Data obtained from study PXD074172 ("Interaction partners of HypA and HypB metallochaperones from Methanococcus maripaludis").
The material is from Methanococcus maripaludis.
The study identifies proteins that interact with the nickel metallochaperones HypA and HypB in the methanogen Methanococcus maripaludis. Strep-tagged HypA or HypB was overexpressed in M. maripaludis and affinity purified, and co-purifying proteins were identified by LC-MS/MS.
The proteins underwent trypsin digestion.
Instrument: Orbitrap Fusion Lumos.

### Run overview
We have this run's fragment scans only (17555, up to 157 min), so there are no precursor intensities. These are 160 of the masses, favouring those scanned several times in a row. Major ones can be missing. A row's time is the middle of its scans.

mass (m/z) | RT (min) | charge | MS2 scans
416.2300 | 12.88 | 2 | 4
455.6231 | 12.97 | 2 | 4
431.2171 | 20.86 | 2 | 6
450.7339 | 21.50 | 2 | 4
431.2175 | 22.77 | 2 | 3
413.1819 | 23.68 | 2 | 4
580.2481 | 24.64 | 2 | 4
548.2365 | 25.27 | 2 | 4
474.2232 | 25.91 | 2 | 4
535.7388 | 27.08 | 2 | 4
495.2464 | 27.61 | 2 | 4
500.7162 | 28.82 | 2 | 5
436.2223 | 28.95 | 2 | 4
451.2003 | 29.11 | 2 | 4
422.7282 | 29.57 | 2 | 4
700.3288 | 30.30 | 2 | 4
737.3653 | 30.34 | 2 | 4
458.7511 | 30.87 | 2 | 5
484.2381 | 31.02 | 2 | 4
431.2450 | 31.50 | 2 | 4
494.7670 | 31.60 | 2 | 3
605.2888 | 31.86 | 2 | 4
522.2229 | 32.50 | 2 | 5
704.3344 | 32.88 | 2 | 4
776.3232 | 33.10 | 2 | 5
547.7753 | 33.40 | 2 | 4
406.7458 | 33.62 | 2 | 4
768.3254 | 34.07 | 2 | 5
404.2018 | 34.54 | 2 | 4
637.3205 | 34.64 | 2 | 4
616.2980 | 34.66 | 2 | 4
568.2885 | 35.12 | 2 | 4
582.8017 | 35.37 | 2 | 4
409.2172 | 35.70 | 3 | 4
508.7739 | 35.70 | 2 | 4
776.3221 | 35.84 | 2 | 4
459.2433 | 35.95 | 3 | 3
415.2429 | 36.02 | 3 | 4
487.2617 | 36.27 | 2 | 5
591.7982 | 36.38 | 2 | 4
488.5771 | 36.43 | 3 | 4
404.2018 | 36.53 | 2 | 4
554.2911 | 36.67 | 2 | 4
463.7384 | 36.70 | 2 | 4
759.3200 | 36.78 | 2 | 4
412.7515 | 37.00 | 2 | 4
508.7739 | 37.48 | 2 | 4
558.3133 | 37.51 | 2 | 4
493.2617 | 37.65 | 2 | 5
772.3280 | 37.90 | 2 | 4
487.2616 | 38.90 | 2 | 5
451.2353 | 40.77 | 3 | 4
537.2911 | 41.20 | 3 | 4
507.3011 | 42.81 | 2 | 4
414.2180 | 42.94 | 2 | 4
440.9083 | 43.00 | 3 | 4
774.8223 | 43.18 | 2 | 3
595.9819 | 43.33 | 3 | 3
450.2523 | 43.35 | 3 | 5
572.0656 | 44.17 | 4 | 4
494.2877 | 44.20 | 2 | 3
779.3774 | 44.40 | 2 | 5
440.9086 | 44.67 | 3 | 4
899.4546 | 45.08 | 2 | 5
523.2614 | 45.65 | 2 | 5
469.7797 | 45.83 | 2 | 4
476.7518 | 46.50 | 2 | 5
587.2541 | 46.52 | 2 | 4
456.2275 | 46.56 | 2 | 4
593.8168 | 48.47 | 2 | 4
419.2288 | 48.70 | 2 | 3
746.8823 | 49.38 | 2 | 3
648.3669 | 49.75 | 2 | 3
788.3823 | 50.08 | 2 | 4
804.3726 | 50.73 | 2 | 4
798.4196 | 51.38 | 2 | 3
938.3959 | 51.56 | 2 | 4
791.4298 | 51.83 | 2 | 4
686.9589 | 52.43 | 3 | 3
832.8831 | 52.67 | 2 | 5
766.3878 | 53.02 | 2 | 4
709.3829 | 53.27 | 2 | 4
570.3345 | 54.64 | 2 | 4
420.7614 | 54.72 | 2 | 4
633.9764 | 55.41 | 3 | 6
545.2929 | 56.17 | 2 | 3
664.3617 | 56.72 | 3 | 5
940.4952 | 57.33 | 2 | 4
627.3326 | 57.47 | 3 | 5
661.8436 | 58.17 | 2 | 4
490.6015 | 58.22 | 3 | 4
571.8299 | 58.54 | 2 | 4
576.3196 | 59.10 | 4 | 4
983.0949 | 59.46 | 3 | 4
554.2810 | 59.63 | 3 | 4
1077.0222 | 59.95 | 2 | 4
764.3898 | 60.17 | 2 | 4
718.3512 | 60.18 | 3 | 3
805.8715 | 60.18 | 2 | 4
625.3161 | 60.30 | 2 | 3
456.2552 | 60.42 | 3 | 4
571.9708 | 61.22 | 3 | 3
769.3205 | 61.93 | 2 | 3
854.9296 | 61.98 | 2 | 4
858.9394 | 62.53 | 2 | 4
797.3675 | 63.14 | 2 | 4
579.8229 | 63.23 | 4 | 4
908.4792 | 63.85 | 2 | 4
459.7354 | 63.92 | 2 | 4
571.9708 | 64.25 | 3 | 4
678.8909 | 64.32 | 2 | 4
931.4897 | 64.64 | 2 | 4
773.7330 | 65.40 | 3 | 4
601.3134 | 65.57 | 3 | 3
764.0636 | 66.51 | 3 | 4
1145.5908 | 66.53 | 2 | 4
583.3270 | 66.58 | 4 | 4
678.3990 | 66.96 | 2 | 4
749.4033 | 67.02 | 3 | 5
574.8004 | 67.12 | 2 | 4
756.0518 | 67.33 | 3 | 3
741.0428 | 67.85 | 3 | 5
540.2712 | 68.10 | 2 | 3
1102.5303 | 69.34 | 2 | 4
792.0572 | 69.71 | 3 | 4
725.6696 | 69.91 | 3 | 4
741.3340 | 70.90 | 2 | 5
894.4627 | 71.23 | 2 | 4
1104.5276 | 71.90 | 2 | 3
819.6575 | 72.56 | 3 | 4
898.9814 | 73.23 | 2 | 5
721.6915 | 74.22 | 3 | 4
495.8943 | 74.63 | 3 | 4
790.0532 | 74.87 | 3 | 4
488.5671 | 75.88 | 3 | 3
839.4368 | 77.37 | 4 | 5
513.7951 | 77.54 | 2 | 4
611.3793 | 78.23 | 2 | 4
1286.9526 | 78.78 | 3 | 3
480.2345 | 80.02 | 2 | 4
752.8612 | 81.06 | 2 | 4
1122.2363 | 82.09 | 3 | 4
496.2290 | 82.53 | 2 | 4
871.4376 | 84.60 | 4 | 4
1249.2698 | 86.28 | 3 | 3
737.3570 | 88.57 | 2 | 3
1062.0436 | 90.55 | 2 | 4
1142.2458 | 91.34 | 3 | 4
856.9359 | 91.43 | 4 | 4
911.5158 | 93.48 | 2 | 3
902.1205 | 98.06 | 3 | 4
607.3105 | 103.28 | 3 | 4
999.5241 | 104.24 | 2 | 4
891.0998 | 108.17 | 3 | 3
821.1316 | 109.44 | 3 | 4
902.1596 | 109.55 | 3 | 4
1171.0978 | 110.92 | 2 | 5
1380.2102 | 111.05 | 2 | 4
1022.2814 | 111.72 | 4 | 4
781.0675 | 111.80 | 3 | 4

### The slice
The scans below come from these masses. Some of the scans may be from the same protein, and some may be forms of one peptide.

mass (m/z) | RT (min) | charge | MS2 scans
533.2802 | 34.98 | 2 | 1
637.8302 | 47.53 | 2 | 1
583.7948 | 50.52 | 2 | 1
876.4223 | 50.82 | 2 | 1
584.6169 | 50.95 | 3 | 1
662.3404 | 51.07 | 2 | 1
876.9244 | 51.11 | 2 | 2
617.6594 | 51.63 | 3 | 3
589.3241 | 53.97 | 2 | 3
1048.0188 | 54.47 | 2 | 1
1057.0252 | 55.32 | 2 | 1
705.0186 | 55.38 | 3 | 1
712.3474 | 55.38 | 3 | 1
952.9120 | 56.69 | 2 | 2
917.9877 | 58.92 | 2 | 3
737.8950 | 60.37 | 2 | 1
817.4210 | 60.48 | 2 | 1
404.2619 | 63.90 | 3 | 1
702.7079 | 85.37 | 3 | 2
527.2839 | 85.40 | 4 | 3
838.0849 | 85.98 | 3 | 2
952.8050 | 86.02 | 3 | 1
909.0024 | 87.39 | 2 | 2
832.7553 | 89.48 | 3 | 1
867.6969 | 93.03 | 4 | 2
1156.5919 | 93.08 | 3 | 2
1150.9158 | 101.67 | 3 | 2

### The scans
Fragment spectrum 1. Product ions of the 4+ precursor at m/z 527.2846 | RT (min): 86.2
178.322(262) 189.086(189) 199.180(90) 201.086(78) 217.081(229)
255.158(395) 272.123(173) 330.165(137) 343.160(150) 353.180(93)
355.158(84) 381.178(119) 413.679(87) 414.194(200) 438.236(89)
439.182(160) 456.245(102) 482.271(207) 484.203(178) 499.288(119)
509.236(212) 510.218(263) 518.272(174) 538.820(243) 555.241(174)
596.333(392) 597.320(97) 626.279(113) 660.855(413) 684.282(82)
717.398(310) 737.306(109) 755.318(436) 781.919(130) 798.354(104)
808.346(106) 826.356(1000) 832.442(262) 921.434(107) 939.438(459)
Leading candidate: SELLTELEDIYRPFRPK
Confidence: confident
Assignments: [(189.086, "a2"), (217.081, "b2"), (330.165, "b3"), (538.820, "y8^2+"), (596.333, "y9^2+"), (660.855, "y10^2+"), (717.398, "y11^2+"), (781.919, "y12^2+"), (832.442, "y13^2+")]

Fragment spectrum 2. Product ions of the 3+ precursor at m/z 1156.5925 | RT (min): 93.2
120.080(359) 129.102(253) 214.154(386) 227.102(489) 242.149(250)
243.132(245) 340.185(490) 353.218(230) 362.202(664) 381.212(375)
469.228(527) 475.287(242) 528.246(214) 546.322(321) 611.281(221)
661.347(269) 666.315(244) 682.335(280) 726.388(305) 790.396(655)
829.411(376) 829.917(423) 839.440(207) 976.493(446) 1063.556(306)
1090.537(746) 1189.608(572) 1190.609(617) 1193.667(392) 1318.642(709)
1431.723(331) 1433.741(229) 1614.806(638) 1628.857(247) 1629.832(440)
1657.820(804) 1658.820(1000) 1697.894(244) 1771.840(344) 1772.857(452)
Leading candidate: QILEKPIEELAEGFVNPELEVNSVEDAISGAK
Confidence: fairly confident
Assignments: [(120.080, "immonium F"), (129.102, "y1-H2O"), (214.154, "a2"), (227.102, "int PE"), (242.149, "b2"), (243.132, "int LE"), (340.185, "int PIE"), (362.202, "y4"), (469.228, "int PIEE"), (475.287, "y5"), (546.322, "y6"), (661.347, "y7"), (682.335, "int PELEVN"), (790.396, "y8"), (829.411, "y16^2+"), (829.917, "y16^2+ 13C"), (976.493, "y10"), (1063.556, "b9-NH3"), (1090.537, "y11"), (1189.608, "y12"), (1190.609, "y12 13C"), (1193.667, "b10"), (1318.642, "y13"), (1431.723, "y14"), (1433.741, "b13-NH3"), (1657.820, "y16"), (1658.820, "y16 13C"), (1771.840, "y17"), (1772.857, "y17 13C")]

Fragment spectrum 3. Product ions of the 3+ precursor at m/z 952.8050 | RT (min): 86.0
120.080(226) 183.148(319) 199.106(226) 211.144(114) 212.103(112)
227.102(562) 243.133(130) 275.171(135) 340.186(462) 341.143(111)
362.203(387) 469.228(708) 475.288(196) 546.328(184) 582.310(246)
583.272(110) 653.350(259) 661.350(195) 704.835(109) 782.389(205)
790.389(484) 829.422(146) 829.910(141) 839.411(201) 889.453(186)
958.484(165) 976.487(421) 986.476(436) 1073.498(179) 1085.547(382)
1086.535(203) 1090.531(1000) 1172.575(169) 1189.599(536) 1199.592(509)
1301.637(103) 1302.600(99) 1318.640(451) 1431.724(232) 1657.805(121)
Against scan 2, this peptide measures about 611.36 Da lighter. The peaks in common include scan 2's y8, y10, y11, y12, y13, y14, y16 and y16^2+. Shifted by that mass: scan 2's b10 to 582.310 (b5 here).
Leading candidate: PIEELAEGFVNPELEVNSVEDAISGAK
Confidence: confident
Assignments: [(120.080, "immonium F"), (183.148, "a2"), (199.106, "int PE-CO"), (211.144, "b2"), (212.103, "int NP"), (227.102, "int PE"), (243.133, "int IE"), (275.171, "y3"), (340.186, "b3"), (341.143, "int NPE"), (362.203, "y4"), (469.228, "b4"), (475.288, "y5"), (546.328, "y6"), (582.310, "b5"), (653.350, "b6"), (661.350, "y7"), (782.389, "b7"), (790.389, "y8"), (829.422, "y16^2+"), (839.411, "b8"), (889.453, "y9"), (958.484, "y10-H2O"), (976.487, "y10"), (986.476, "b9"), (1073.498, "y11-NH3"), (1085.547, "b10"), (1090.531, "y11"), (1172.575, "y12-NH3"), (1189.599, "y12"), (1199.592, "b11"), (1318.640, "y13"), (1431.724, "y14"), (1657.805, "y16")]

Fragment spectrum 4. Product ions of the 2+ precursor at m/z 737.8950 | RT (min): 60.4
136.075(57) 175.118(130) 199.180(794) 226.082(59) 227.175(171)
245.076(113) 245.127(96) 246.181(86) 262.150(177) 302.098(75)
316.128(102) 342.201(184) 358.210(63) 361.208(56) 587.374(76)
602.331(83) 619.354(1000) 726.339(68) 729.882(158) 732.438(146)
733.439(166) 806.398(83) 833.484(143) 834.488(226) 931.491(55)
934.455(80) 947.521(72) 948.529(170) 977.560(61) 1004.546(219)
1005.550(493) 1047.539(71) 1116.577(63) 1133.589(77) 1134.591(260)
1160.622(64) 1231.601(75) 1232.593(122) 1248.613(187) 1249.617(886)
Leading candidate: LIDEGNTIPFISR
Confidence: confident
Assignments: [(175.118, "y1"), (199.180, "a2"), (227.175, "b2"), (245.076, "int DE"), (245.127, "y2-NH3"), (262.150, "y2"), (302.098, "int DEG"), (342.201, "b3"), (358.210, "y3-NH3"), (602.331, "y5-NH3"), (619.354, "y5"), (732.438, "y6"), (833.484, "y7"), (947.521, "y8"), (1004.546, "y9"), (1133.589, "y10"), (1231.601, "y11-NH3"), (1248.613, "y11")]

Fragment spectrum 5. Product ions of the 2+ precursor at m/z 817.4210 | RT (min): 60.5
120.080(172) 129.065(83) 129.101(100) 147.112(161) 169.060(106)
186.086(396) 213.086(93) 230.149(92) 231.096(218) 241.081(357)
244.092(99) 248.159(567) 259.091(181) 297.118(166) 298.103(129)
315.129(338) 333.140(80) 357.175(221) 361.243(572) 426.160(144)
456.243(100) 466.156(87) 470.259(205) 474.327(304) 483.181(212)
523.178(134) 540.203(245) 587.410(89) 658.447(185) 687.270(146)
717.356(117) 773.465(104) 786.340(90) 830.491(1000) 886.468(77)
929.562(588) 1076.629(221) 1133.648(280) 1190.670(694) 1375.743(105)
Leading candidate: EEGQGGFVGDALIITK
Confidence: confident
Assignments: [(120.080, "immonium F"), (129.101, "y1-H2O"), (147.112, "y1"), (186.086, "int GQ"), (230.149, "y2-H2O"), (231.096, "a2"), (241.081, "b2-H2O"), (244.092, "int GDA"), (248.159, "y2"), (259.091, "b2"), (297.118, "int EGQ-H2O"), (298.103, "b3-H2O"), (315.129, "int EGQ"), (357.175, "int GDAL"), (361.243, "y3"), (426.160, "b4-H2O"), (474.327, "y4"), (483.181, "b5-H2O"), (540.203, "b6-H2O"), (587.410, "y5"), (658.447, "y6"), (687.270, "b7-H2O"), (773.465, "y7"), (786.340, "b8-H2O"), (830.491, "y8"), (929.562, "y9"), (1076.629, "y10"), (1133.648, "y11"), (1190.670, "y12"), (1375.743, "y14")]

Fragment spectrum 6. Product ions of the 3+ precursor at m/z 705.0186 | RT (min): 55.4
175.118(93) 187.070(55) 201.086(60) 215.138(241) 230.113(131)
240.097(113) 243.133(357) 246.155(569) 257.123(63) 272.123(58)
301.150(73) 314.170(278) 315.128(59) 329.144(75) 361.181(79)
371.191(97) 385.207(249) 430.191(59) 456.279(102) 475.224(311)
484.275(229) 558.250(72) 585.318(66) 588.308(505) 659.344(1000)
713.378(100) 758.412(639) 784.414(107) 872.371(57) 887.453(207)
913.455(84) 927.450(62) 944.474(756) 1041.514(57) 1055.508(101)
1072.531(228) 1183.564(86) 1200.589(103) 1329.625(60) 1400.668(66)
Leading candidate: LEAAVTQAEQQGEVALNDAR
Confidence: confident
Assignments: [(175.118, "y1"), (187.070, "int GE"), (201.086, "int EA"), (215.138, "a2"), (230.113, "int TQ"), (243.133, "b2"), (246.155, "y2"), (257.123, "int QQ"), (272.123, "int EAA"), (301.150, "int TQA"), (314.170, "b3"), (315.128, "int QGE"), (329.144, "int QAE"), (361.181, "y3"), (371.191, "int EAAV"), (385.207, "b4"), (430.191, "int TQAE"), (456.279, "a5"), (475.224, "y4"), (484.275, "b5"), (585.318, "b6"), (588.308, "y5"), (659.344, "y6"), (713.378, "b7"), (758.412, "y7"), (784.414, "b8"), (887.453, "y8"), (913.455, "b9"), (927.450, "y9-NH3"), (944.474, "y9"), (1041.514, "b10"), (1055.508, "y10-NH3"), (1072.531, "y10"), (1183.564, "y11-NH3"), (1200.589, "y11"), (1329.625, "y12"), (1400.668, "y13")]

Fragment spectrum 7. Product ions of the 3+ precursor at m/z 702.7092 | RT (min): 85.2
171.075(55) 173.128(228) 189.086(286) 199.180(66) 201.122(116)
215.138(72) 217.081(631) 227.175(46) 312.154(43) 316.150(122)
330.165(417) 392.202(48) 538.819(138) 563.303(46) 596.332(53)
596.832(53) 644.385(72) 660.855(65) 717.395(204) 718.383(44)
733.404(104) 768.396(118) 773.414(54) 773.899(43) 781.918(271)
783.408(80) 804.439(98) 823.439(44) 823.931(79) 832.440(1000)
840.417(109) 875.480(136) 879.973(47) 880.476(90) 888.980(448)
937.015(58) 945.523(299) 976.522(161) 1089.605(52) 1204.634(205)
The same neutral mass as scan 1, at another charge. Recurring here: that scan's b2, b3, y8^2+, y9^2+, y10^2+, y11^2+, y12^2+ and y13^2+.
Leading candidate: SELLTELEDIYRPFRPK
Confidence: confident
Assignments: [(189.086, "a2"), (199.180, "int LL-CO"), (215.138, "int LT"), (217.081, "b2"), (227.175, "int LL"), (312.154, "b3-H2O"), (330.165, "b3"), (538.819, "y8^2+"), (596.332, "y9^2+"), (596.832, "y9^2+ 13C"), (644.385, "y5"), (660.855, "y10^2+"), (717.395, "y11^2+"), (781.918, "y12^2+"), (823.439, "y13-H2O^2+"), (823.931, "y13-NH3^2+"), (832.440, "y13^2+"), (879.973, "y14-H2O^2+"), (880.476, "y14-NH3^2+"), (888.980, "y14^2+"), (937.015, "y15-NH3^2+"), (945.523, "y15^2+")]

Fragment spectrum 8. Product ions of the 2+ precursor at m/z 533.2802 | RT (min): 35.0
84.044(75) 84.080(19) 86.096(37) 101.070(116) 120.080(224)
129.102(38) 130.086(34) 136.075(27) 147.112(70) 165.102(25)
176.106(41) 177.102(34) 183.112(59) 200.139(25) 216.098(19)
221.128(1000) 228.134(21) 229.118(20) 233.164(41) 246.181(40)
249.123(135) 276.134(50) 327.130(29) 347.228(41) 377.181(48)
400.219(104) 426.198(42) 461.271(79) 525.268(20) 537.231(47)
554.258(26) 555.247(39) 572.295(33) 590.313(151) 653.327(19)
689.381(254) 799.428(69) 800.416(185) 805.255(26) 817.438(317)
Leading candidate: TFQVENTVK
Confidence: confident
Assignments: [(84.044, "immonium E-H2O"), (84.080, "immonium K-NH3"), (101.070, "immonium Q"), (120.080, "immonium F"), (129.102, "y1-H2O"), (130.086, "y1-NH3"), (147.112, "y1"), (200.139, "int QV-CO"), (216.098, "int NT"), (221.128, "a2"), (228.134, "int QV"), (229.118, "int VE"), (246.181, "y2"), (249.123, "b2"), (276.134, "int FQ"), (347.228, "y3"), (377.181, "b3"), (400.219, "y7-H2O^2+"), (461.271, "y4"), (590.313, "y5"), (689.381, "y6"), (799.428, "y7-H2O"), (800.416, "y7-NH3"), (817.438, "y7")]

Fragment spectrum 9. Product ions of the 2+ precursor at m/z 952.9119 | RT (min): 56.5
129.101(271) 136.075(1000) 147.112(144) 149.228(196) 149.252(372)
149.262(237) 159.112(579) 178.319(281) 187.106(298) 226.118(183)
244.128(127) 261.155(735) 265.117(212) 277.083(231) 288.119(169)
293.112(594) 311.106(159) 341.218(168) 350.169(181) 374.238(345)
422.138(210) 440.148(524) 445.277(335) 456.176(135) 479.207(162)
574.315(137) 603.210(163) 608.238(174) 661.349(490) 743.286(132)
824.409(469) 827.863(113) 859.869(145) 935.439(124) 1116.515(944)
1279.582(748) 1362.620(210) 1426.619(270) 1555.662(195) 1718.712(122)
Leading candidate: SVYEM(ox)YYEYSEAINK
Confidence: confident
Assignments: [(129.101, "y1-H2O"), (136.075, "immonium Y"), (147.112, "y1"), (159.112, "a2"), (187.106, "b2"), (244.128, "y2-NH3"), (261.155, "y2"), (265.117, "int YE-CO"), (277.083, "int EM(ox)"), (288.119, "int SEA"), (293.112, "int YE"), (311.106, "int M(ox)Y"), (350.169, "b3"), (374.238, "y3"), (422.138, "int YEM(ox)-H2O"), (440.148, "int YEM(ox)"), (445.277, "y4"), (456.176, "int YYE"), (479.207, "b4"), (574.315, "y5"), (603.210, "int YEM(ox)Y"), (608.238, "b5-H2O"), (661.349, "y6"), (824.409, "y7"), (827.863, "y13-CH4SO^2+"), (859.869, "y13^2+"), (935.439, "y8-H2O"), (1116.515, "y9"), (1279.582, "y10"), (1362.620, "y11-CH4SO"), (1426.619, "y11"), (1555.662, "y12"), (1718.712, "y13")]

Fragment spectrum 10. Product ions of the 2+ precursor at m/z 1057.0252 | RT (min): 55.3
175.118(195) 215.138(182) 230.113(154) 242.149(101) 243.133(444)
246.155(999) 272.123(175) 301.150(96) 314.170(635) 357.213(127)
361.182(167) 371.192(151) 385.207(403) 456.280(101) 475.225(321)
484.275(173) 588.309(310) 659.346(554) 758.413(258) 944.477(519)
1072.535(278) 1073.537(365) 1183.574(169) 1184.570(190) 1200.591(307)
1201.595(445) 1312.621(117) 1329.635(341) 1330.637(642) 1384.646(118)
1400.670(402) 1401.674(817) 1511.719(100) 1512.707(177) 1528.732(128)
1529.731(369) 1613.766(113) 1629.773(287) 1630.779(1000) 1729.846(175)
Same neutral mass as scan 6, at another charge and at about the same time. The peaks in common include scan 6's y5, y6, y7, y9, y10, y11, y12 and y13.
Leading candidate: LEAAVTQAEQQGEVALNDAR
Confidence: confident
Assignments: [(175.118, "y1"), (215.138, "a2"), (230.113, "int TQ"), (242.149, "int AAV"), (243.133, "b2"), (246.155, "y2"), (272.123, "int EAA"), (301.150, "int TQA"), (314.170, "b3"), (357.213, "a4"), (361.182, "y3"), (371.192, "int EAAV"), (385.207, "b4"), (456.280, "a5"), (475.225, "y4"), (484.275, "b5"), (588.309, "y5"), (659.346, "y6"), (758.413, "y7"), (944.477, "y9"), (1072.535, "y10"), (1073.537, "y10 13C"), (1183.574, "y11-NH3"), (1184.570, "y11-NH3 13C"), (1200.591, "y11"), (1201.595, "y11 13C"), (1312.621, "y12-NH3"), (1329.635, "y12"), (1400.670, "y13"), (1528.732, "y14"), (1629.773, "y15")]

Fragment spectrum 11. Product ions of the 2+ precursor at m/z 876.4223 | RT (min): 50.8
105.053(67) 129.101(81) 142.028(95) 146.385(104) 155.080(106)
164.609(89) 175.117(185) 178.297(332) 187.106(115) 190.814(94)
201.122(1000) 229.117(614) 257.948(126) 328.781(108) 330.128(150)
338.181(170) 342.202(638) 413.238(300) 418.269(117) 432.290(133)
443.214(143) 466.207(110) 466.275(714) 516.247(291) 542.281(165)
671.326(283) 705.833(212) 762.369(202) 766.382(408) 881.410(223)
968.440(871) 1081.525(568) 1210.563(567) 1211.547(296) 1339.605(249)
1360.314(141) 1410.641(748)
Leading candidate: DIIAEEISDNADYRK
Confidence: confident
Assignments: [(129.101, "y1-H2O"), (201.122, "a2"), (229.117, "b2"), (330.128, "int AEE"), (342.202, "b3"), (413.238, "b4"), (443.214, "int IAEE"), (466.275, "y3"), (542.281, "b5"), (671.326, "b6"), (705.833, "y12^2+"), (762.369, "y13^2+"), (766.382, "y6"), (881.410, "y7"), (968.440, "y8"), (1081.525, "y9"), (1210.563, "y10"), (1339.605, "y11"), (1410.641, "y12")]

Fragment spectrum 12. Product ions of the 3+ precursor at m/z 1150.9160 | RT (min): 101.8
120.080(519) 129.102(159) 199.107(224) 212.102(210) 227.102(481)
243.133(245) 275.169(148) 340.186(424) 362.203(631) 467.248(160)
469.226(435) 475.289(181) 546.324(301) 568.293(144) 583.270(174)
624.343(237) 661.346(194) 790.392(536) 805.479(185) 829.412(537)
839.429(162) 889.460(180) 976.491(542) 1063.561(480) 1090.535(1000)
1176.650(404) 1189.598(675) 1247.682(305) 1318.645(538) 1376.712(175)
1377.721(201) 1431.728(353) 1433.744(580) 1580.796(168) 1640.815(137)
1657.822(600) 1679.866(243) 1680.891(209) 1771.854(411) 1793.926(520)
Against scan 2, this peptide measures about 17.03 Da lighter. Recurring here: scan 2's y10, y11, y12, y13, y14, y16, y16^2+ and y17. Moved by the same mass: scan 2's b10 to 1176.650.
Leading candidate: (pyro)-QILEKPIEELAEGFVNPELEVNSVEDAISGAK
Confidence: confident
Assignments: [(120.080, "immonium F"), (129.102, "y1-H2O"), (199.107, "int PE-CO"), (212.102, "int NP"), (227.102, "int PE"), (243.133, "int LE"), (275.169, "y3"), (340.186, "int PIE"), (362.203, "y4"), (467.248, "b4"), (469.226, "int PIEE"), (475.289, "y5"), (546.324, "y6"), (568.293, "int PELEV"), (624.343, "b11^2+"), (661.346, "y7"), (790.392, "y8"), (805.479, "b7"), (829.412, "y16^2+"), (889.460, "y9"), (976.491, "y10"), (1063.561, "b9"), (1090.535, "y11"), (1176.650, "b10"), (1189.598, "y12"), (1247.682, "b11"), (1318.645, "y13"), (1376.712, "b12"), (1377.721, "b12 13C"), (1431.728, "y14"), (1433.744, "b13"), (1580.796, "b14"), (1640.815, "y16-NH3"), (1657.822, "y16"), (1679.866, "b15"), (1771.854, "y17"), (1793.926, "b16")]

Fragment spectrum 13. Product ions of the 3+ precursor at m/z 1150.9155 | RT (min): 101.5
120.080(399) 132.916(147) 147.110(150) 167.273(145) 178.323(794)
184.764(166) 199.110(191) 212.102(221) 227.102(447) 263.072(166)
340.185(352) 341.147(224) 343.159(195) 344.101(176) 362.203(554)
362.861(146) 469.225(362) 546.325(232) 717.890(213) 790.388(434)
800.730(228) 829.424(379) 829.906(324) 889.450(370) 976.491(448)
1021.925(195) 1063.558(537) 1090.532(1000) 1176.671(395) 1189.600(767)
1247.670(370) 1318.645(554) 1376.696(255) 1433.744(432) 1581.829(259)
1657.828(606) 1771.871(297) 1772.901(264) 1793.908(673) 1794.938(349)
The same precursor as scan 12 and at about the same time. The peaks in common include that scan's y9, y10, y11, y12, y13, y16, y16^2+ and y17.
Leading candidate: (pyro)-QILEKPIEELAEGFVNPELEVNSVEDAISGAK
Confidence: fairly confident
Assignments: [(120.080, "immonium F"), (147.110, "y1"), (212.102, "int NP"), (227.102, "int PE"), (340.185, "int PIE"), (341.147, "int NPE"), (343.159, "int EVN"), (362.203, "y4"), (469.225, "int PIEE"), (546.325, "y6"), (790.388, "y8"), (829.424, "y16^2+"), (889.450, "y9"), (976.491, "y10"), (1063.558, "b9"), (1090.532, "y11"), (1176.671, "b10"), (1189.600, "y12"), (1247.670, "b11"), (1318.645, "y13"), (1433.744, "b13"), (1657.828, "y16"), (1771.871, "y17"), (1793.908, "b16")]

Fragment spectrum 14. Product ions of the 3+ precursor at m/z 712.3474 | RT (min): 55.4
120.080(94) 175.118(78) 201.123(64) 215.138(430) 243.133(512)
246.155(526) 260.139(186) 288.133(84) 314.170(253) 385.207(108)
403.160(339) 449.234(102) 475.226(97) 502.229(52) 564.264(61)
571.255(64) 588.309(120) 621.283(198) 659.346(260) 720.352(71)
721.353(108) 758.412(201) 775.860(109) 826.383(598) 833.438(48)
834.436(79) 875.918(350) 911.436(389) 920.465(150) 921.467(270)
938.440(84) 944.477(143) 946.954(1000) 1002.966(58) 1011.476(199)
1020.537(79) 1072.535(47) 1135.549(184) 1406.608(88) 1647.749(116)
Compared with scan 10, the neutral mass is about 21.98 Da heavier. Recurring here: scan 10's y1, y2, y4, y5, y6, y7, y9 and y10.
Leading candidate: LEAAVTQAEQQGEVALNDAR plus a sodium ion in place of a proton (+21.982 Da), site not determined
Confidence: fairly confident
Assignments: [(175.118, "y1"), (201.123, "int VT"), (215.138, "a2"), (243.133, "b2"), (246.155, "y2"), (314.170, "b3"), (385.207, "b4"), (475.226, "y4"), (588.309, "y5"), (659.346, "y6"), (758.412, "y7"), (775.860, "y14^2+"), (826.383, "y15^2+"), (875.918, "y16^2+"), (911.436, "y17^2+"), (938.440, "y18-NH3^2+"), (944.477, "y9"), (946.954, "y18^2+"), (1002.966, "y19-NH3^2+"), (1011.476, "y19^2+"), (1072.535, "y10")]

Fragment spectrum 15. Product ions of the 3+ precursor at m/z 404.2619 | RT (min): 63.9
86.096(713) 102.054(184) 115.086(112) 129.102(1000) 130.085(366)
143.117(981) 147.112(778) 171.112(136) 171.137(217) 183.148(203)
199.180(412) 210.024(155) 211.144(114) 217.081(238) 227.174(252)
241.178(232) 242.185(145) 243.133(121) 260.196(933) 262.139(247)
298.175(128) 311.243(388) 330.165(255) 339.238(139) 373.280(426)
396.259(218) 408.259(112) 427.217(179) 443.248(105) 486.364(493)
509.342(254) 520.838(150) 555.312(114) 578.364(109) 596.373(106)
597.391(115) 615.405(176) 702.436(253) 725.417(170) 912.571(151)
Leading candidate: GLKPLSELILK
Confidence: confident
Assignments: [(86.096, "immonium L/I"), (102.054, "immonium E"), (129.102, "y1-H2O"), (130.085, "y1-NH3"), (143.117, "a2"), (147.112, "y1"), (171.112, "b2"), (183.148, "int PL-CO"), (199.180, "int LI-CO"), (211.144, "int PL"), (217.081, "int SE"), (227.174, "int LI"), (242.185, "y2-H2O"), (243.133, "int EL"), (260.196, "y2"), (298.175, "int PLS"), (330.165, "int LSE"), (339.238, "int LKP"), (373.280, "y3"), (396.259, "b4"), (408.259, "y7^2+"), (427.217, "int PLSE"), (443.248, "int LSEL"), (486.364, "y4"), (509.342, "b5"), (520.838, "y9^2+"), (578.364, "b6-H2O"), (596.373, "b6"), (597.391, "y5-H2O"), (615.405, "y5"), (702.436, "y6"), (725.417, "b7"), (912.571, "y8")]

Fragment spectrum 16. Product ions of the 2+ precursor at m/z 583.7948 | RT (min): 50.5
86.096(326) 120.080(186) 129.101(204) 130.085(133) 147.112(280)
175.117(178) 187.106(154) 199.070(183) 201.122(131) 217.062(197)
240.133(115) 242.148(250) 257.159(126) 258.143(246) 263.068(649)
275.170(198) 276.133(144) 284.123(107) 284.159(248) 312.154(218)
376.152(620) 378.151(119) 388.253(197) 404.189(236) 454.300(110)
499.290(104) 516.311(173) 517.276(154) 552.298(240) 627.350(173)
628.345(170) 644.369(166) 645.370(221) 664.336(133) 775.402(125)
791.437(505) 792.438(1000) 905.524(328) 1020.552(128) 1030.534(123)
Leading candidate: M(ox)DIFQQLQK
Confidence: confident
Assignments: [(86.096, "immonium L/I"), (120.080, "immonium F"), (129.101, "y1-H2O"), (130.085, "y1-NH3"), (147.112, "y1"), (199.070, "b2-CH4SO"), (242.148, "int QL"), (257.159, "y2-H2O"), (258.143, "y2-NH3"), (263.068, "b2"), (275.170, "y2"), (276.133, "int FQ"), (312.154, "b3-CH4SO"), (376.152, "b3"), (388.253, "y3"), (404.189, "int FQQ"), (516.311, "y4"), (517.276, "int IFQQ"), (644.369, "y5"), (791.437, "y6")]

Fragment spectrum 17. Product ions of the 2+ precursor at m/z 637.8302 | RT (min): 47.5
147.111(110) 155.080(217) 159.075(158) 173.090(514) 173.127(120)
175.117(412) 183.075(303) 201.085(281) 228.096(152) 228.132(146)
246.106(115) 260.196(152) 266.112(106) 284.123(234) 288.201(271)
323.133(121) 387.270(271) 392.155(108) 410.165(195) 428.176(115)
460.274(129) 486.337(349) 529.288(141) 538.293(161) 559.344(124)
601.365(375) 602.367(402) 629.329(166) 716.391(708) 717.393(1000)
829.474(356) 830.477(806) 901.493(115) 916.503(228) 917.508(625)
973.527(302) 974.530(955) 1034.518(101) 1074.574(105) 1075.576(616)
Leading candidate: EATGSLDDVVLR
Confidence: confident
Assignments: [(159.075, "int TG"), (173.090, "a2"), (175.117, "y1"), (183.075, "b2-H2O"), (201.085, "b2"), (228.096, "int TGS-H2O"), (246.106, "int TGS"), (284.123, "b3-H2O"), (288.201, "y2"), (387.270, "y3"), (428.176, "b5-H2O"), (486.337, "y4"), (601.365, "y5"), (716.391, "y6"), (829.474, "y7"), (916.503, "y8"), (973.527, "y9"), (1074.574, "y10")]

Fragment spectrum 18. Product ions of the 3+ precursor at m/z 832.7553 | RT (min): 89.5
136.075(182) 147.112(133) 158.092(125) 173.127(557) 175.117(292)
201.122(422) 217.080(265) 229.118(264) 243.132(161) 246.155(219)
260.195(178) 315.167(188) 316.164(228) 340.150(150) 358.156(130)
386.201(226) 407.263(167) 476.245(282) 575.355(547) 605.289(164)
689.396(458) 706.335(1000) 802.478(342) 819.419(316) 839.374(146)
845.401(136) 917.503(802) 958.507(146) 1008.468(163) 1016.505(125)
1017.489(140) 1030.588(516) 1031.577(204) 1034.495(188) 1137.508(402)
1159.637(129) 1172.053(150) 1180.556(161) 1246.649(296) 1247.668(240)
Leading candidate: VGVLMETYDEISEIDINPAFIK
Confidence: confident
Assignments: [(136.075, "immonium Y"), (147.112, "y1"), (260.195, "y2"), (316.164, "int PAF"), (407.263, "y3"), (575.355, "y5"), (689.396, "y6"), (802.478, "y7"), (917.503, "y8"), (1008.468, "b9"), (1030.588, "y9"), (1137.508, "b10"), (1159.637, "y10")]

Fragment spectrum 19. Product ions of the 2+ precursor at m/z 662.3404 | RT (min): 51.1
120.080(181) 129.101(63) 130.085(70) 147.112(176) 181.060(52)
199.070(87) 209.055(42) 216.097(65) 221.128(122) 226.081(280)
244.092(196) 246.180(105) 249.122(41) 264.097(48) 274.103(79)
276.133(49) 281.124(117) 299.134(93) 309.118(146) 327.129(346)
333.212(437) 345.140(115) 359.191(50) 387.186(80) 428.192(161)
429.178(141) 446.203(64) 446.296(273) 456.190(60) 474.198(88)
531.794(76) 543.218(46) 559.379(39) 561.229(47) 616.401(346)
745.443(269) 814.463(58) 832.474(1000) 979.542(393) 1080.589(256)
Leading candidate: ENTFSEGIISVK
Confidence: confident
Assignments: [(120.080, "immonium F"), (129.101, "y1-H2O"), (130.085, "y1-NH3"), (147.112, "y1"), (216.097, "a2"), (221.128, "int TF-CO"), (226.081, "b2-H2O"), (244.092, "b2"), (246.180, "y2"), (249.122, "int TF"), (274.103, "int SEG"), (327.129, "b3-H2O"), (333.212, "y3"), (345.140, "b3"), (387.186, "int SEGI"), (446.296, "y4"), (474.198, "b4-H2O"), (531.794, "y10-H2O^2+"), (559.379, "y5"), (561.229, "b5-H2O"), (616.401, "y6"), (745.443, "y7"), (814.463, "y8-H2O"), (832.474, "y8"), (979.542, "y9"), (1080.589, "y10")]

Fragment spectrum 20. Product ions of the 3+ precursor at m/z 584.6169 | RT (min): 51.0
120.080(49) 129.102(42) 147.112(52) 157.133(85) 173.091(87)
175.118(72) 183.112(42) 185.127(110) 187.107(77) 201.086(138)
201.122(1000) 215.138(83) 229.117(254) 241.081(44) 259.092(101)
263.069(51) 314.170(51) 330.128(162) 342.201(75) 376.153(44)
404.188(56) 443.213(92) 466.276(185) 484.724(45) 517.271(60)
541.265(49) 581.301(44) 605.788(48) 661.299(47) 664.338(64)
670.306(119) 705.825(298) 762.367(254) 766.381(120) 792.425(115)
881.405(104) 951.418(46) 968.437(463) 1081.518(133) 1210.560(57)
Same neutral mass as scan 11, in a different charge state and at about the same time. The peaks in common include scan 11's y3, y6, y7, y8, y9, y10, y12^2+ and y13^2+.
Leading candidate: DIIAEEISDNADYRK
Confidence: confident
Assignments: [(129.102, "y1-H2O"), (147.112, "y1"), (157.133, "int IA-CO"), (173.091, "int AE-CO"), (185.127, "int IA"), (201.086, "int AE"), (201.122, "a2"), (229.117, "b2"), (241.081, "int EE-H2O"), (259.092, "int EE"), (314.170, "int IAE"), (330.128, "int AEE"), (342.201, "b3"), (443.213, "int IAEE"), (466.276, "y3"), (484.724, "y8^2+"), (541.265, "y9^2+"), (581.301, "y4"), (605.788, "y10^2+"), (661.299, "y11-H2O^2+"), (670.306, "y11^2+"), (705.825, "y12^2+"), (762.367, "y13^2+"), (766.381, "y6"), (881.405, "y7"), (951.418, "y8-NH3"), (968.437, "y8"), (1081.518, "y9"), (1210.560, "y10")]

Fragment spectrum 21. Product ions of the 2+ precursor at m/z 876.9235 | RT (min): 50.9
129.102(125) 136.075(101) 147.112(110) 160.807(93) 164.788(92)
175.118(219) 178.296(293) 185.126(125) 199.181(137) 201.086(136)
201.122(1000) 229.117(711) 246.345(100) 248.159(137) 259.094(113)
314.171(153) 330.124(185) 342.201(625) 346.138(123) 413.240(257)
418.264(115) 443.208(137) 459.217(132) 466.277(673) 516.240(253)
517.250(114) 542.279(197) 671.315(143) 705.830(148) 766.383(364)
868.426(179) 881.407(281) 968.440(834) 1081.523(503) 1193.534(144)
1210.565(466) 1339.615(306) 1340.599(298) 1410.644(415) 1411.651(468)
Leading candidate: DIIAEEISDNADYRK picked at isotope +1
Confidence: confident
Assignments: [(129.102, "y1-H2O"), (136.075, "immonium Y"), (147.112, "y1"), (185.126, "int IA"), (201.086, "int AE"), (201.122, "a2"), (229.117, "b2"), (314.171, "int IAE"), (342.201, "b3"), (413.240, "b4"), (443.208, "int IAEE"), (466.277, "y3"), (542.279, "b5"), (705.830, "y12^2+"), (766.383, "y6"), (881.407, "y7"), (968.440, "y8"), (1081.523, "y9"), (1193.534, "y10-NH3"), (1210.565, "y10"), (1339.615, "y11"), (1410.644, "y12"), (1411.651, "y12 13C")]

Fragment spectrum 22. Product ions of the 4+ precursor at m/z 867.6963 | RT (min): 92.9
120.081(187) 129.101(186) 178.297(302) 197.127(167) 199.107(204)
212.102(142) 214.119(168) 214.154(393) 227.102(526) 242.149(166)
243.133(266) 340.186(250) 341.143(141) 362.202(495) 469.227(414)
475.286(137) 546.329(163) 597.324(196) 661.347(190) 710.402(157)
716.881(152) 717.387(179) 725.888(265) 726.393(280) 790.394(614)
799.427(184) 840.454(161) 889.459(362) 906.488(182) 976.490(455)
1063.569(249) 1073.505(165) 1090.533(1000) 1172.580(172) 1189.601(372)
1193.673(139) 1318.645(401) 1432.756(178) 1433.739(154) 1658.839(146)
Same neutral mass as scan 2, in a different charge state and at about the same time. Recurring here: that scan's y4, y5, y7, y8, y10, y11, y12 and y13.
Leading candidate: QILEKPIEELAEGFVNPELEVNSVEDAISGAK
Confidence: fairly confident
Assignments: [(120.081, "immonium F"), (129.101, "y1-H2O"), (199.107, "int PE-CO"), (212.102, "int NP"), (214.119, "int VN"), (214.154, "a2"), (227.102, "int PE"), (242.149, "b2"), (243.133, "int LE"), (340.186, "int PIE"), (341.143, "int NPE"), (362.202, "y4"), (469.227, "int PIEE"), (475.286, "y5"), (661.347, "y7"), (716.881, "b13-H2O^2+"), (717.387, "b13-H2O^2+ 13C"), (725.888, "b13^2+"), (726.393, "b13^2+ 13C"), (790.394, "y8"), (799.427, "b14^2+"), (889.459, "y9"), (976.490, "y10"), (1063.569, "b9-NH3"), (1073.505, "y11-NH3"), (1090.533, "y11"), (1172.580, "y12-NH3"), (1189.601, "y12"), (1193.673, "b10"), (1318.645, "y13"), (1432.756, "b13-H2O"), (1433.739, "b13-NH3")]

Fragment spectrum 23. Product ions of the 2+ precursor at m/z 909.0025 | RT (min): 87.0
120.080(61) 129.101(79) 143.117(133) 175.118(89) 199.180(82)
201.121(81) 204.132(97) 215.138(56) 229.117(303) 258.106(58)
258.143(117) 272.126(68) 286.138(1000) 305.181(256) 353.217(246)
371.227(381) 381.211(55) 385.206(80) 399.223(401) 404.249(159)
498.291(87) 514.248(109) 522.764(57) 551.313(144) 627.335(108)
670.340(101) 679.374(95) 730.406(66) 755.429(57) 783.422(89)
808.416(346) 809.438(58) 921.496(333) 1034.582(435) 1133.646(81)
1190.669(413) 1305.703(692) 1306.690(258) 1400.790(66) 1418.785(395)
Leading candidate: IDGIIDGVLIEQFVTGK
Confidence: confident
Assignments: [(120.080, "immonium F"), (129.101, "y1-H2O"), (201.121, "a2"), (204.132, "y2"), (229.117, "b2"), (258.106, "int EQ"), (258.143, "a3"), (286.138, "b3"), (305.181, "y3"), (371.227, "a4"), (381.211, "b4-H2O"), (385.206, "int IDGV"), (399.223, "b4"), (404.249, "y4"), (551.313, "y5"), (627.335, "b6"), (679.374, "y6"), (755.429, "a8"), (783.422, "b8"), (808.416, "y7"), (921.496, "y8"), (1034.582, "y9"), (1133.646, "y10"), (1190.669, "y11"), (1305.703, "y12"), (1400.790, "y13-H2O"), (1418.785, "y13")]

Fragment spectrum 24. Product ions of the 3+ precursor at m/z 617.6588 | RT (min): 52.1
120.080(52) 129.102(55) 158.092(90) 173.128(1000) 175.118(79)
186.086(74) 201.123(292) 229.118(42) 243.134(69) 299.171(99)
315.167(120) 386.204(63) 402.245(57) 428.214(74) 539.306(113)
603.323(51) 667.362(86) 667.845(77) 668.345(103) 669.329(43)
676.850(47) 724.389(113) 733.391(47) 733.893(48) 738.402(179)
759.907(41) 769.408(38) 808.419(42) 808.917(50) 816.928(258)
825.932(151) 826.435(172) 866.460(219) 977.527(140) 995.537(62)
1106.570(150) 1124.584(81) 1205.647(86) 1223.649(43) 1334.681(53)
Leading candidate: no reliable match

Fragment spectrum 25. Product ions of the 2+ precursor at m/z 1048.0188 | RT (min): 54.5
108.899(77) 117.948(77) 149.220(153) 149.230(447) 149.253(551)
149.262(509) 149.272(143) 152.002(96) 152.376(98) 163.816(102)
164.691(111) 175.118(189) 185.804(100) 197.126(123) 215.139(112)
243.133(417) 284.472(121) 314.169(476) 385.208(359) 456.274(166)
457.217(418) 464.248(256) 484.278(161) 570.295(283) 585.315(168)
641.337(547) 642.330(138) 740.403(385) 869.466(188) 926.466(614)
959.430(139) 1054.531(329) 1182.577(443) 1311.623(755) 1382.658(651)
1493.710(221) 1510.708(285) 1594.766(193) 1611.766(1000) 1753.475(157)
Relative to scan 6, this peptide measures about 18.01 Da lighter. Recurring here: scan 6's b2, b3, b4, b5, b6 and y1. Shifted by that mass: scan 6's y4 to 457.217, y5 to 570.295, y6 to 641.337, y7 to 740.403, y9 to 926.466.
Leading candidate: LEAAVTQAEQQGEVALND(-h2o)AR
Confidence: fairly confident
Assignments: [(175.118, "y1"), (215.139, "a2"), (243.133, "b2"), (314.169, "b3"), (385.208, "b4"), (457.217, "y4"), (484.278, "b5"), (570.295, "y5"), (585.315, "b6"), (641.337, "y6"), (740.403, "y7"), (926.466, "y9"), (1054.531, "y10"), (1182.577, "y11"), (1311.623, "y12"), (1382.658, "y13"), (1493.710, "y14-NH3"), (1510.708, "y14"), (1594.766, "y15-NH3"), (1611.766, "y15")]

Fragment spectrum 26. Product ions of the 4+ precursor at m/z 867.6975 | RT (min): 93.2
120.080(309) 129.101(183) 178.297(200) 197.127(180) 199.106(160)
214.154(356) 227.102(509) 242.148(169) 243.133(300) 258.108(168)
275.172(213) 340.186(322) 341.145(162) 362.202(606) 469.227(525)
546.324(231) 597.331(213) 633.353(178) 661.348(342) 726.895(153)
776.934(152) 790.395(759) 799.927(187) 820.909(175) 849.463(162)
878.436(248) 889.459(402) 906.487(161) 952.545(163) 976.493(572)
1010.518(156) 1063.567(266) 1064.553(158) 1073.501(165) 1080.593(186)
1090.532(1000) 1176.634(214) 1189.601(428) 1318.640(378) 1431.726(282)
The same precursor as scan 22 and at about the same time. Recurring here: scan 22's y4, y7, y8, y9, y10, y11, y12 and y13.
Leading candidate: QILEKPIEELAEGFVNPELEVNSVEDAISGAK
Confidence: fairly confident
Assignments: [(120.080, "immonium F"), (129.101, "y1-H2O"), (199.106, "int PE-CO"), (214.154, "a2"), (227.102, "int PE"), (242.148, "b2"), (243.133, "int LE"), (258.108, "int AEG"), (275.172, "y3"), (340.186, "int PIE"), (341.145, "int NPE"), (362.202, "y4"), (469.227, "int PIEE"), (546.324, "y6"), (597.331, "b10^2+"), (661.348, "y7"), (790.395, "y8"), (820.909, "y16-NH3^2+"), (889.459, "y9"), (976.493, "y10"), (1010.518, "b18-NH3^2+"), (1063.567, "b9-NH3"), (1073.501, "y11-NH3"), (1080.593, "b9"), (1090.532, "y11"), (1176.634, "b10-NH3"), (1189.601, "y12"), (1318.640, "y13"), (1431.726, "y14")]

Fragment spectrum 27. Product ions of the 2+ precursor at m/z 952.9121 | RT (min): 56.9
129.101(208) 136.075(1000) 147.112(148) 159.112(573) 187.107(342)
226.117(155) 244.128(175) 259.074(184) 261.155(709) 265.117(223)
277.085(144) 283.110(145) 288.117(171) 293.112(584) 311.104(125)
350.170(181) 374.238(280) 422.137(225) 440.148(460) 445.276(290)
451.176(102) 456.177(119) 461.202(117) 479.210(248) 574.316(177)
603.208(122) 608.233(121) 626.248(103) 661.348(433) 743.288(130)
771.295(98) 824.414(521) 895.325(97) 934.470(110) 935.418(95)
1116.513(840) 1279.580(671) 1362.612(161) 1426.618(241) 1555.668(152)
Same precursor as scan 9 and at about the same time. The peaks in common include that scan's y4, y5, y6, y7, y9, y10, y11 and y12.
Leading candidate: SVYEM(ox)YYEYSEAINK
Confidence: confident
Assignments: [(129.101, "y1-H2O"), (136.075, "immonium Y"), (147.112, "y1"), (159.112, "a2"), (187.107, "b2"), (244.128, "y2-NH3"), (259.074, "int EM(ox)-H2O"), (261.155, "y2"), (265.117, "int YE-CO"), (277.085, "int EM(ox)"), (283.110, "int M(ox)Y-CO"), (288.117, "int SEA"), (293.112, "int YE"), (311.104, "int M(ox)Y"), (350.170, "b3"), (374.238, "y3"), (422.137, "int YEM(ox)-H2O"), (440.148, "int YEM(ox)"), (445.276, "y4"), (456.177, "int YYE"), (461.202, "b4-H2O"), (479.210, "b4"), (574.316, "y5"), (603.208, "int YEM(ox)Y"), (608.233, "b5-H2O"), (626.248, "b5"), (661.348, "y6"), (771.295, "b6-H2O"), (824.414, "y7"), (1116.513, "y9"), (1279.580, "y10"), (1362.612, "y11-CH4SO"), (1426.618, "y11"), (1555.668, "y12")]

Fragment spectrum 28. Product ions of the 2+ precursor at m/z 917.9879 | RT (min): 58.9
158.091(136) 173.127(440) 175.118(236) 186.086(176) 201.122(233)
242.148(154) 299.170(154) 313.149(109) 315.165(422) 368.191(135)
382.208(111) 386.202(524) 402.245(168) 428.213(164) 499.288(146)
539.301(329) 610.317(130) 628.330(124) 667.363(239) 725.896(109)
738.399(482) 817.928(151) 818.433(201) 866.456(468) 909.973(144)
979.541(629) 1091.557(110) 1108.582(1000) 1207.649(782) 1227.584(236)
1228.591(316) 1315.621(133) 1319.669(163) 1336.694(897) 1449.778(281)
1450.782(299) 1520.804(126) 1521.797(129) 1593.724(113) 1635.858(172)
Leading candidate: TVNALEVELQAQHNLR
Confidence: confident
Assignments: [(158.091, "y1-NH3"), (173.127, "a2"), (175.118, "y1"), (186.086, "int NA"), (201.122, "b2"), (242.148, "int LQ"), (299.170, "int NAL"), (315.165, "b3"), (368.191, "b4-H2O"), (386.202, "b4"), (402.245, "y3"), (428.213, "int NALE"), (499.288, "b5"), (539.301, "y4"), (610.317, "b6-H2O"), (628.330, "b6"), (667.363, "y5"), (738.399, "y6"), (817.928, "y14^2+"), (818.433, "y14^2+ 13C"), (866.456, "y7"), (979.541, "y8"), (1091.557, "y9-NH3"), (1108.582, "y9"), (1207.649, "y10"), (1319.669, "y11-NH3"), (1336.694, "y11"), (1449.778, "y12"), (1450.782, "y12 13C"), (1520.804, "y13"), (1521.797, "y13 13C")]

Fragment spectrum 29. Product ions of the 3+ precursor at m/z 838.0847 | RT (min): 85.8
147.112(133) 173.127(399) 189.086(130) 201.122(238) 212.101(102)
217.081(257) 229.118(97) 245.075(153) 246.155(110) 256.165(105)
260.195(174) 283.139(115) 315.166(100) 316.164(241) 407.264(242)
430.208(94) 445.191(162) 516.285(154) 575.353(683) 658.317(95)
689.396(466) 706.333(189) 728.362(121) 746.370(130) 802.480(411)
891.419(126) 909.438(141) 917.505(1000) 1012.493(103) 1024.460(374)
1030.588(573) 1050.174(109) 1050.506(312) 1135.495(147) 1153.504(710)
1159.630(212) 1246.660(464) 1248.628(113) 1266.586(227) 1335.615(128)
Compared with scan 18, this peptide measures about 15.99 Da heavier. Shared peaks include that scan's y2, y3, y5, y6, y7, y8, y9 and y10. Moved by the same mass: scan 18's b9 to 1024.460, b10 to 1153.504.
Leading candidate: VGVLM(ox)ETYDEISEIDINPAFIK
Confidence: confident
Assignments: [(147.112, "y1"), (173.127, "int IS-CO"), (189.086, "int SE-CO"), (201.122, "int IS"), (212.101, "int NP"), (217.081, "int SE"), (229.118, "int ID"), (245.075, "int DE"), (256.165, "b3"), (260.195, "y2"), (283.139, "int NPA"), (316.164, "int PAF"), (407.264, "y3"), (430.208, "int NPAF"), (445.191, "int DEIS"), (516.285, "b5"), (575.353, "y5"), (689.396, "y6"), (728.362, "b7-H2O"), (746.370, "b7"), (802.480, "y7"), (891.419, "b8-H2O"), (909.438, "b8"), (917.505, "y8"), (1024.460, "b9"), (1030.588, "y9"), (1135.495, "b10-H2O"), (1153.504, "b10"), (1159.630, "y10"), (1246.660, "y11"), (1266.586, "b11"), (1335.615, "b12-H2O")]

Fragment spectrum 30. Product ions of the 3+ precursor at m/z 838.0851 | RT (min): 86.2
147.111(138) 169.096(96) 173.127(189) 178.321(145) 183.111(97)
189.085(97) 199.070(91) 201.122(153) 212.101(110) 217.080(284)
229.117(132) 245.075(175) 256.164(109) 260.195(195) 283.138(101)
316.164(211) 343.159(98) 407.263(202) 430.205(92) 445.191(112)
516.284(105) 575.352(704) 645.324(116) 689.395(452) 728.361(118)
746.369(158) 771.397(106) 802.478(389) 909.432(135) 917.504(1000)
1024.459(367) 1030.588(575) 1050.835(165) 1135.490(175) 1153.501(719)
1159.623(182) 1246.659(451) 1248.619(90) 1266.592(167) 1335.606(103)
Same precursor as scan 29 and at about the same time. The peaks in common include scan 29's y3, y5, y6, y7, y8, y9, y10 and y11.
Leading candidate: VGVLM(ox)ETYDEISEIDINPAFIK
Confidence: confident
Assignments: [(147.111, "y1"), (169.096, "int PA"), (173.127, "int IS-CO"), (183.111, "int IS-H2O"), (189.085, "int SE-CO"), (199.070, "int SE-H2O"), (201.122, "int IS"), (212.101, "int NP"), (217.080, "int SE"), (229.117, "int ID"), (245.075, "int DE"), (256.164, "b3"), (260.195, "y2"), (283.138, "int NPA"), (316.164, "int PAF"), (343.159, "int DIN"), (407.263, "y3"), (430.205, "int NPAF"), (445.191, "int DEIS"), (516.284, "b5"), (575.352, "y5"), (645.324, "b6"), (689.395, "y6"), (728.361, "b7-H2O"), (746.369, "b7"), (802.478, "y7"), (909.432, "b8"), (917.504, "y8"), (1024.459, "b9"), (1030.588, "y9"), (1135.490, "b10-H2O"), (1153.501, "b10"), (1159.623, "y10"), (1246.659, "y11"), (1266.592, "b11"), (1335.606, "b12-H2O")]

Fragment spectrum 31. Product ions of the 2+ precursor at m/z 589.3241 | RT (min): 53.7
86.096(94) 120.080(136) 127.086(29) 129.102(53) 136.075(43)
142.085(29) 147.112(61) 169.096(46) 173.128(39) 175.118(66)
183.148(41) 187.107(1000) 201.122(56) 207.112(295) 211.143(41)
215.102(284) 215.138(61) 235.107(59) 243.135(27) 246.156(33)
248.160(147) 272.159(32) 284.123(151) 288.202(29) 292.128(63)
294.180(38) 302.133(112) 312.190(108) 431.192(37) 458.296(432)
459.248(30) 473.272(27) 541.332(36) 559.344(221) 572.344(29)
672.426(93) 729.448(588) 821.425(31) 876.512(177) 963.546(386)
Leading candidate: DVSFGITPITK
Confidence: confident
Assignments: [(86.096, "immonium L/I"), (120.080, "immonium F"), (129.102, "y1-H2O"), (147.112, "y1"), (183.148, "int PI-CO"), (187.107, "a2"), (207.112, "int SF-CO"), (211.143, "int PI"), (215.102, "b2"), (215.138, "int IT"), (235.107, "int SF"), (248.160, "y2"), (272.159, "int GIT"), (284.123, "b3-H2O"), (292.128, "int SFG"), (294.180, "int ITP-H2O"), (302.133, "b3"), (312.190, "int ITP"), (431.192, "b4-H2O"), (458.296, "y4"), (473.272, "y9-H2O^2+"), (541.332, "y5-H2O"), (559.344, "y5"), (672.426, "y6"), (729.448, "y7"), (876.512, "y8"), (963.546, "y9")]

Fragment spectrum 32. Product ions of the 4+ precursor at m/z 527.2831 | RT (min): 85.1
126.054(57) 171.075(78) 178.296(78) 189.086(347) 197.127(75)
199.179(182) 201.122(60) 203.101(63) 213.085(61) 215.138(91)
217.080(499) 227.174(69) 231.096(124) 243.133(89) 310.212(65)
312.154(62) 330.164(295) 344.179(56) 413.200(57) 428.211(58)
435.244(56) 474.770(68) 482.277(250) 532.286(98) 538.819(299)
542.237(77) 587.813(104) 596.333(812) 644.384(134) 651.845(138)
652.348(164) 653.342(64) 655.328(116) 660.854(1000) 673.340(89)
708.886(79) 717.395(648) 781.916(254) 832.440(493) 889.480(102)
The same neutral mass as scan 7, in a different charge state and at about the same time. Recurring here: scan 7's b3, y5, y8^2+, y9^2+, y10^2+, y11^2+, y12^2+ and y13^2+.
Leading candidate: SELLTELEDIYRPFRPK
Confidence: confident
Assignments: [(189.086, "a2"), (197.127, "int LT-H2O"), (199.179, "int LL-CO"), (203.101, "int TE-CO"), (213.085, "int TE-H2O"), (215.138, "int LT"), (217.080, "b2"), (227.174, "int LL"), (231.096, "int TE"), (243.133, "int EL"), (312.154, "b3-H2O"), (330.164, "b3"), (344.179, "int LTE"), (482.277, "y7^2+"), (538.819, "y8^2+"), (587.813, "y9-NH3^2+"), (596.333, "y9^2+"), (644.384, "y5"), (651.845, "y10-H2O^2+"), (652.348, "y10-H2O^2+ 13C"), (655.328, "b6-H2O"), (660.854, "y10^2+"), (673.340, "b6"), (708.886, "y11-NH3^2+"), (717.395, "y11^2+"), (781.916, "y12^2+"), (832.440, "y13^2+")]

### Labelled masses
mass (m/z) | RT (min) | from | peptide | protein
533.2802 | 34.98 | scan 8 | TFQVENTVK | RNA binding S1 (Q6LY64)
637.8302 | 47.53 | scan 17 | EATGSLDDVVLR | RNA binding S1 (Q6LY64)
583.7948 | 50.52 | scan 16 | M(ox)DIFQQLQK | RNA binding S1 (Q6LY64)
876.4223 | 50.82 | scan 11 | DIIAEEISDNADYRK | RNA binding S1 (Q6LY64)
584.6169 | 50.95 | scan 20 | DIIAEEISDNADYRK | RNA binding S1 (Q6LY64)
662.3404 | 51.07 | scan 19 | ENTFSEGIISVK | RNA binding S1 (Q6LY64)
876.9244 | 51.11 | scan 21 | DIIAEEISDNADYRK picked at isotope +1 | RNA binding S1 (Q6LY64)
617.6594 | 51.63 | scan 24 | unassigned | -
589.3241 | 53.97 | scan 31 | DVSFGITPITK | acd
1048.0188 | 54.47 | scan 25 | LEAAVTQAEQQGEVALND(-h2o)AR | -
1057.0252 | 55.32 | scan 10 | LEAAVTQAEQQGEVALNDAR | -
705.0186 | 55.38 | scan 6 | LEAAVTQAEQQGEVALNDAR | -
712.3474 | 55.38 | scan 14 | LEAAVTQAEQQGEVALNDAR plus a sodium ion in place of a proton (+21.982 Da), site not determined | -
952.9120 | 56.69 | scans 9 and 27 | SVYEM(ox)YYEYSEAINK | RNA binding S1 (Q6LY64)
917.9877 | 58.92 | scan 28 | TVNALEVELQAQHNLR | -
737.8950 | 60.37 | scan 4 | LIDEGNTIPFISR | RNA binding S1 (Q6LY64)
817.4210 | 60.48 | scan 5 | EEGQGGFVGDALIITK | acd
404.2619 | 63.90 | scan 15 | GLKPLSELILK | RNA binding S1 (Q6LY64)
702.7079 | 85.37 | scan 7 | SELLTELEDIYRPFRPK | RNA binding S1 (Q6LY64)
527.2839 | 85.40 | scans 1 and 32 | SELLTELEDIYRPFRPK | RNA binding S1 (Q6LY64)
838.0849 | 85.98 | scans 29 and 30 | VGVLM(ox)ETYDEISEIDINPAFIK | acd
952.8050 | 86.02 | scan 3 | PIEELAEGFVNPELEVNSVEDAISGAK | RNA binding S1 (Q6LY64)
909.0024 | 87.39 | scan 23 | IDGIIDGVLIEQFVTGK | acd
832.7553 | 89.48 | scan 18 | VGVLMETYDEISEIDINPAFIK | acd
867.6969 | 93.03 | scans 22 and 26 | QILEKPIEELAEGFVNPELEVNSVEDAISGAK | RNA binding S1 (Q6LY64)
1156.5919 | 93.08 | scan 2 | QILEKPIEELAEGFVNPELEVNSVEDAISGAK | RNA binding S1 (Q6LY64)
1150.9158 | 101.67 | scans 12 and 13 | (pyro)-QILEKPIEELAEGFVNPELEVNSVEDAISGAK | RNA binding S1 (Q6LY64)

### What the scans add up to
- Scans 1, 2, 3, 4, 7, 8, 9, 11, 12, 13, 15, 16, 17, 19, 20, 21, 22, 26, 27 and 32: 11 peptides of RNA binding S1 (MMP1127, Q6LY64). These scans cover residues 1-9, 15-36, 40-51, 91-107, 119-176, 180-191 and 199-213 of its 713 residues.
- Scans 5, 18, 23, 29, 30 and 31: 4 peptides of acetate--CoA ligase (ADP-forming) (acd, Q6M0L7). These scans cover residues 572-588, 618-628 and 665-702 of its 702 residues.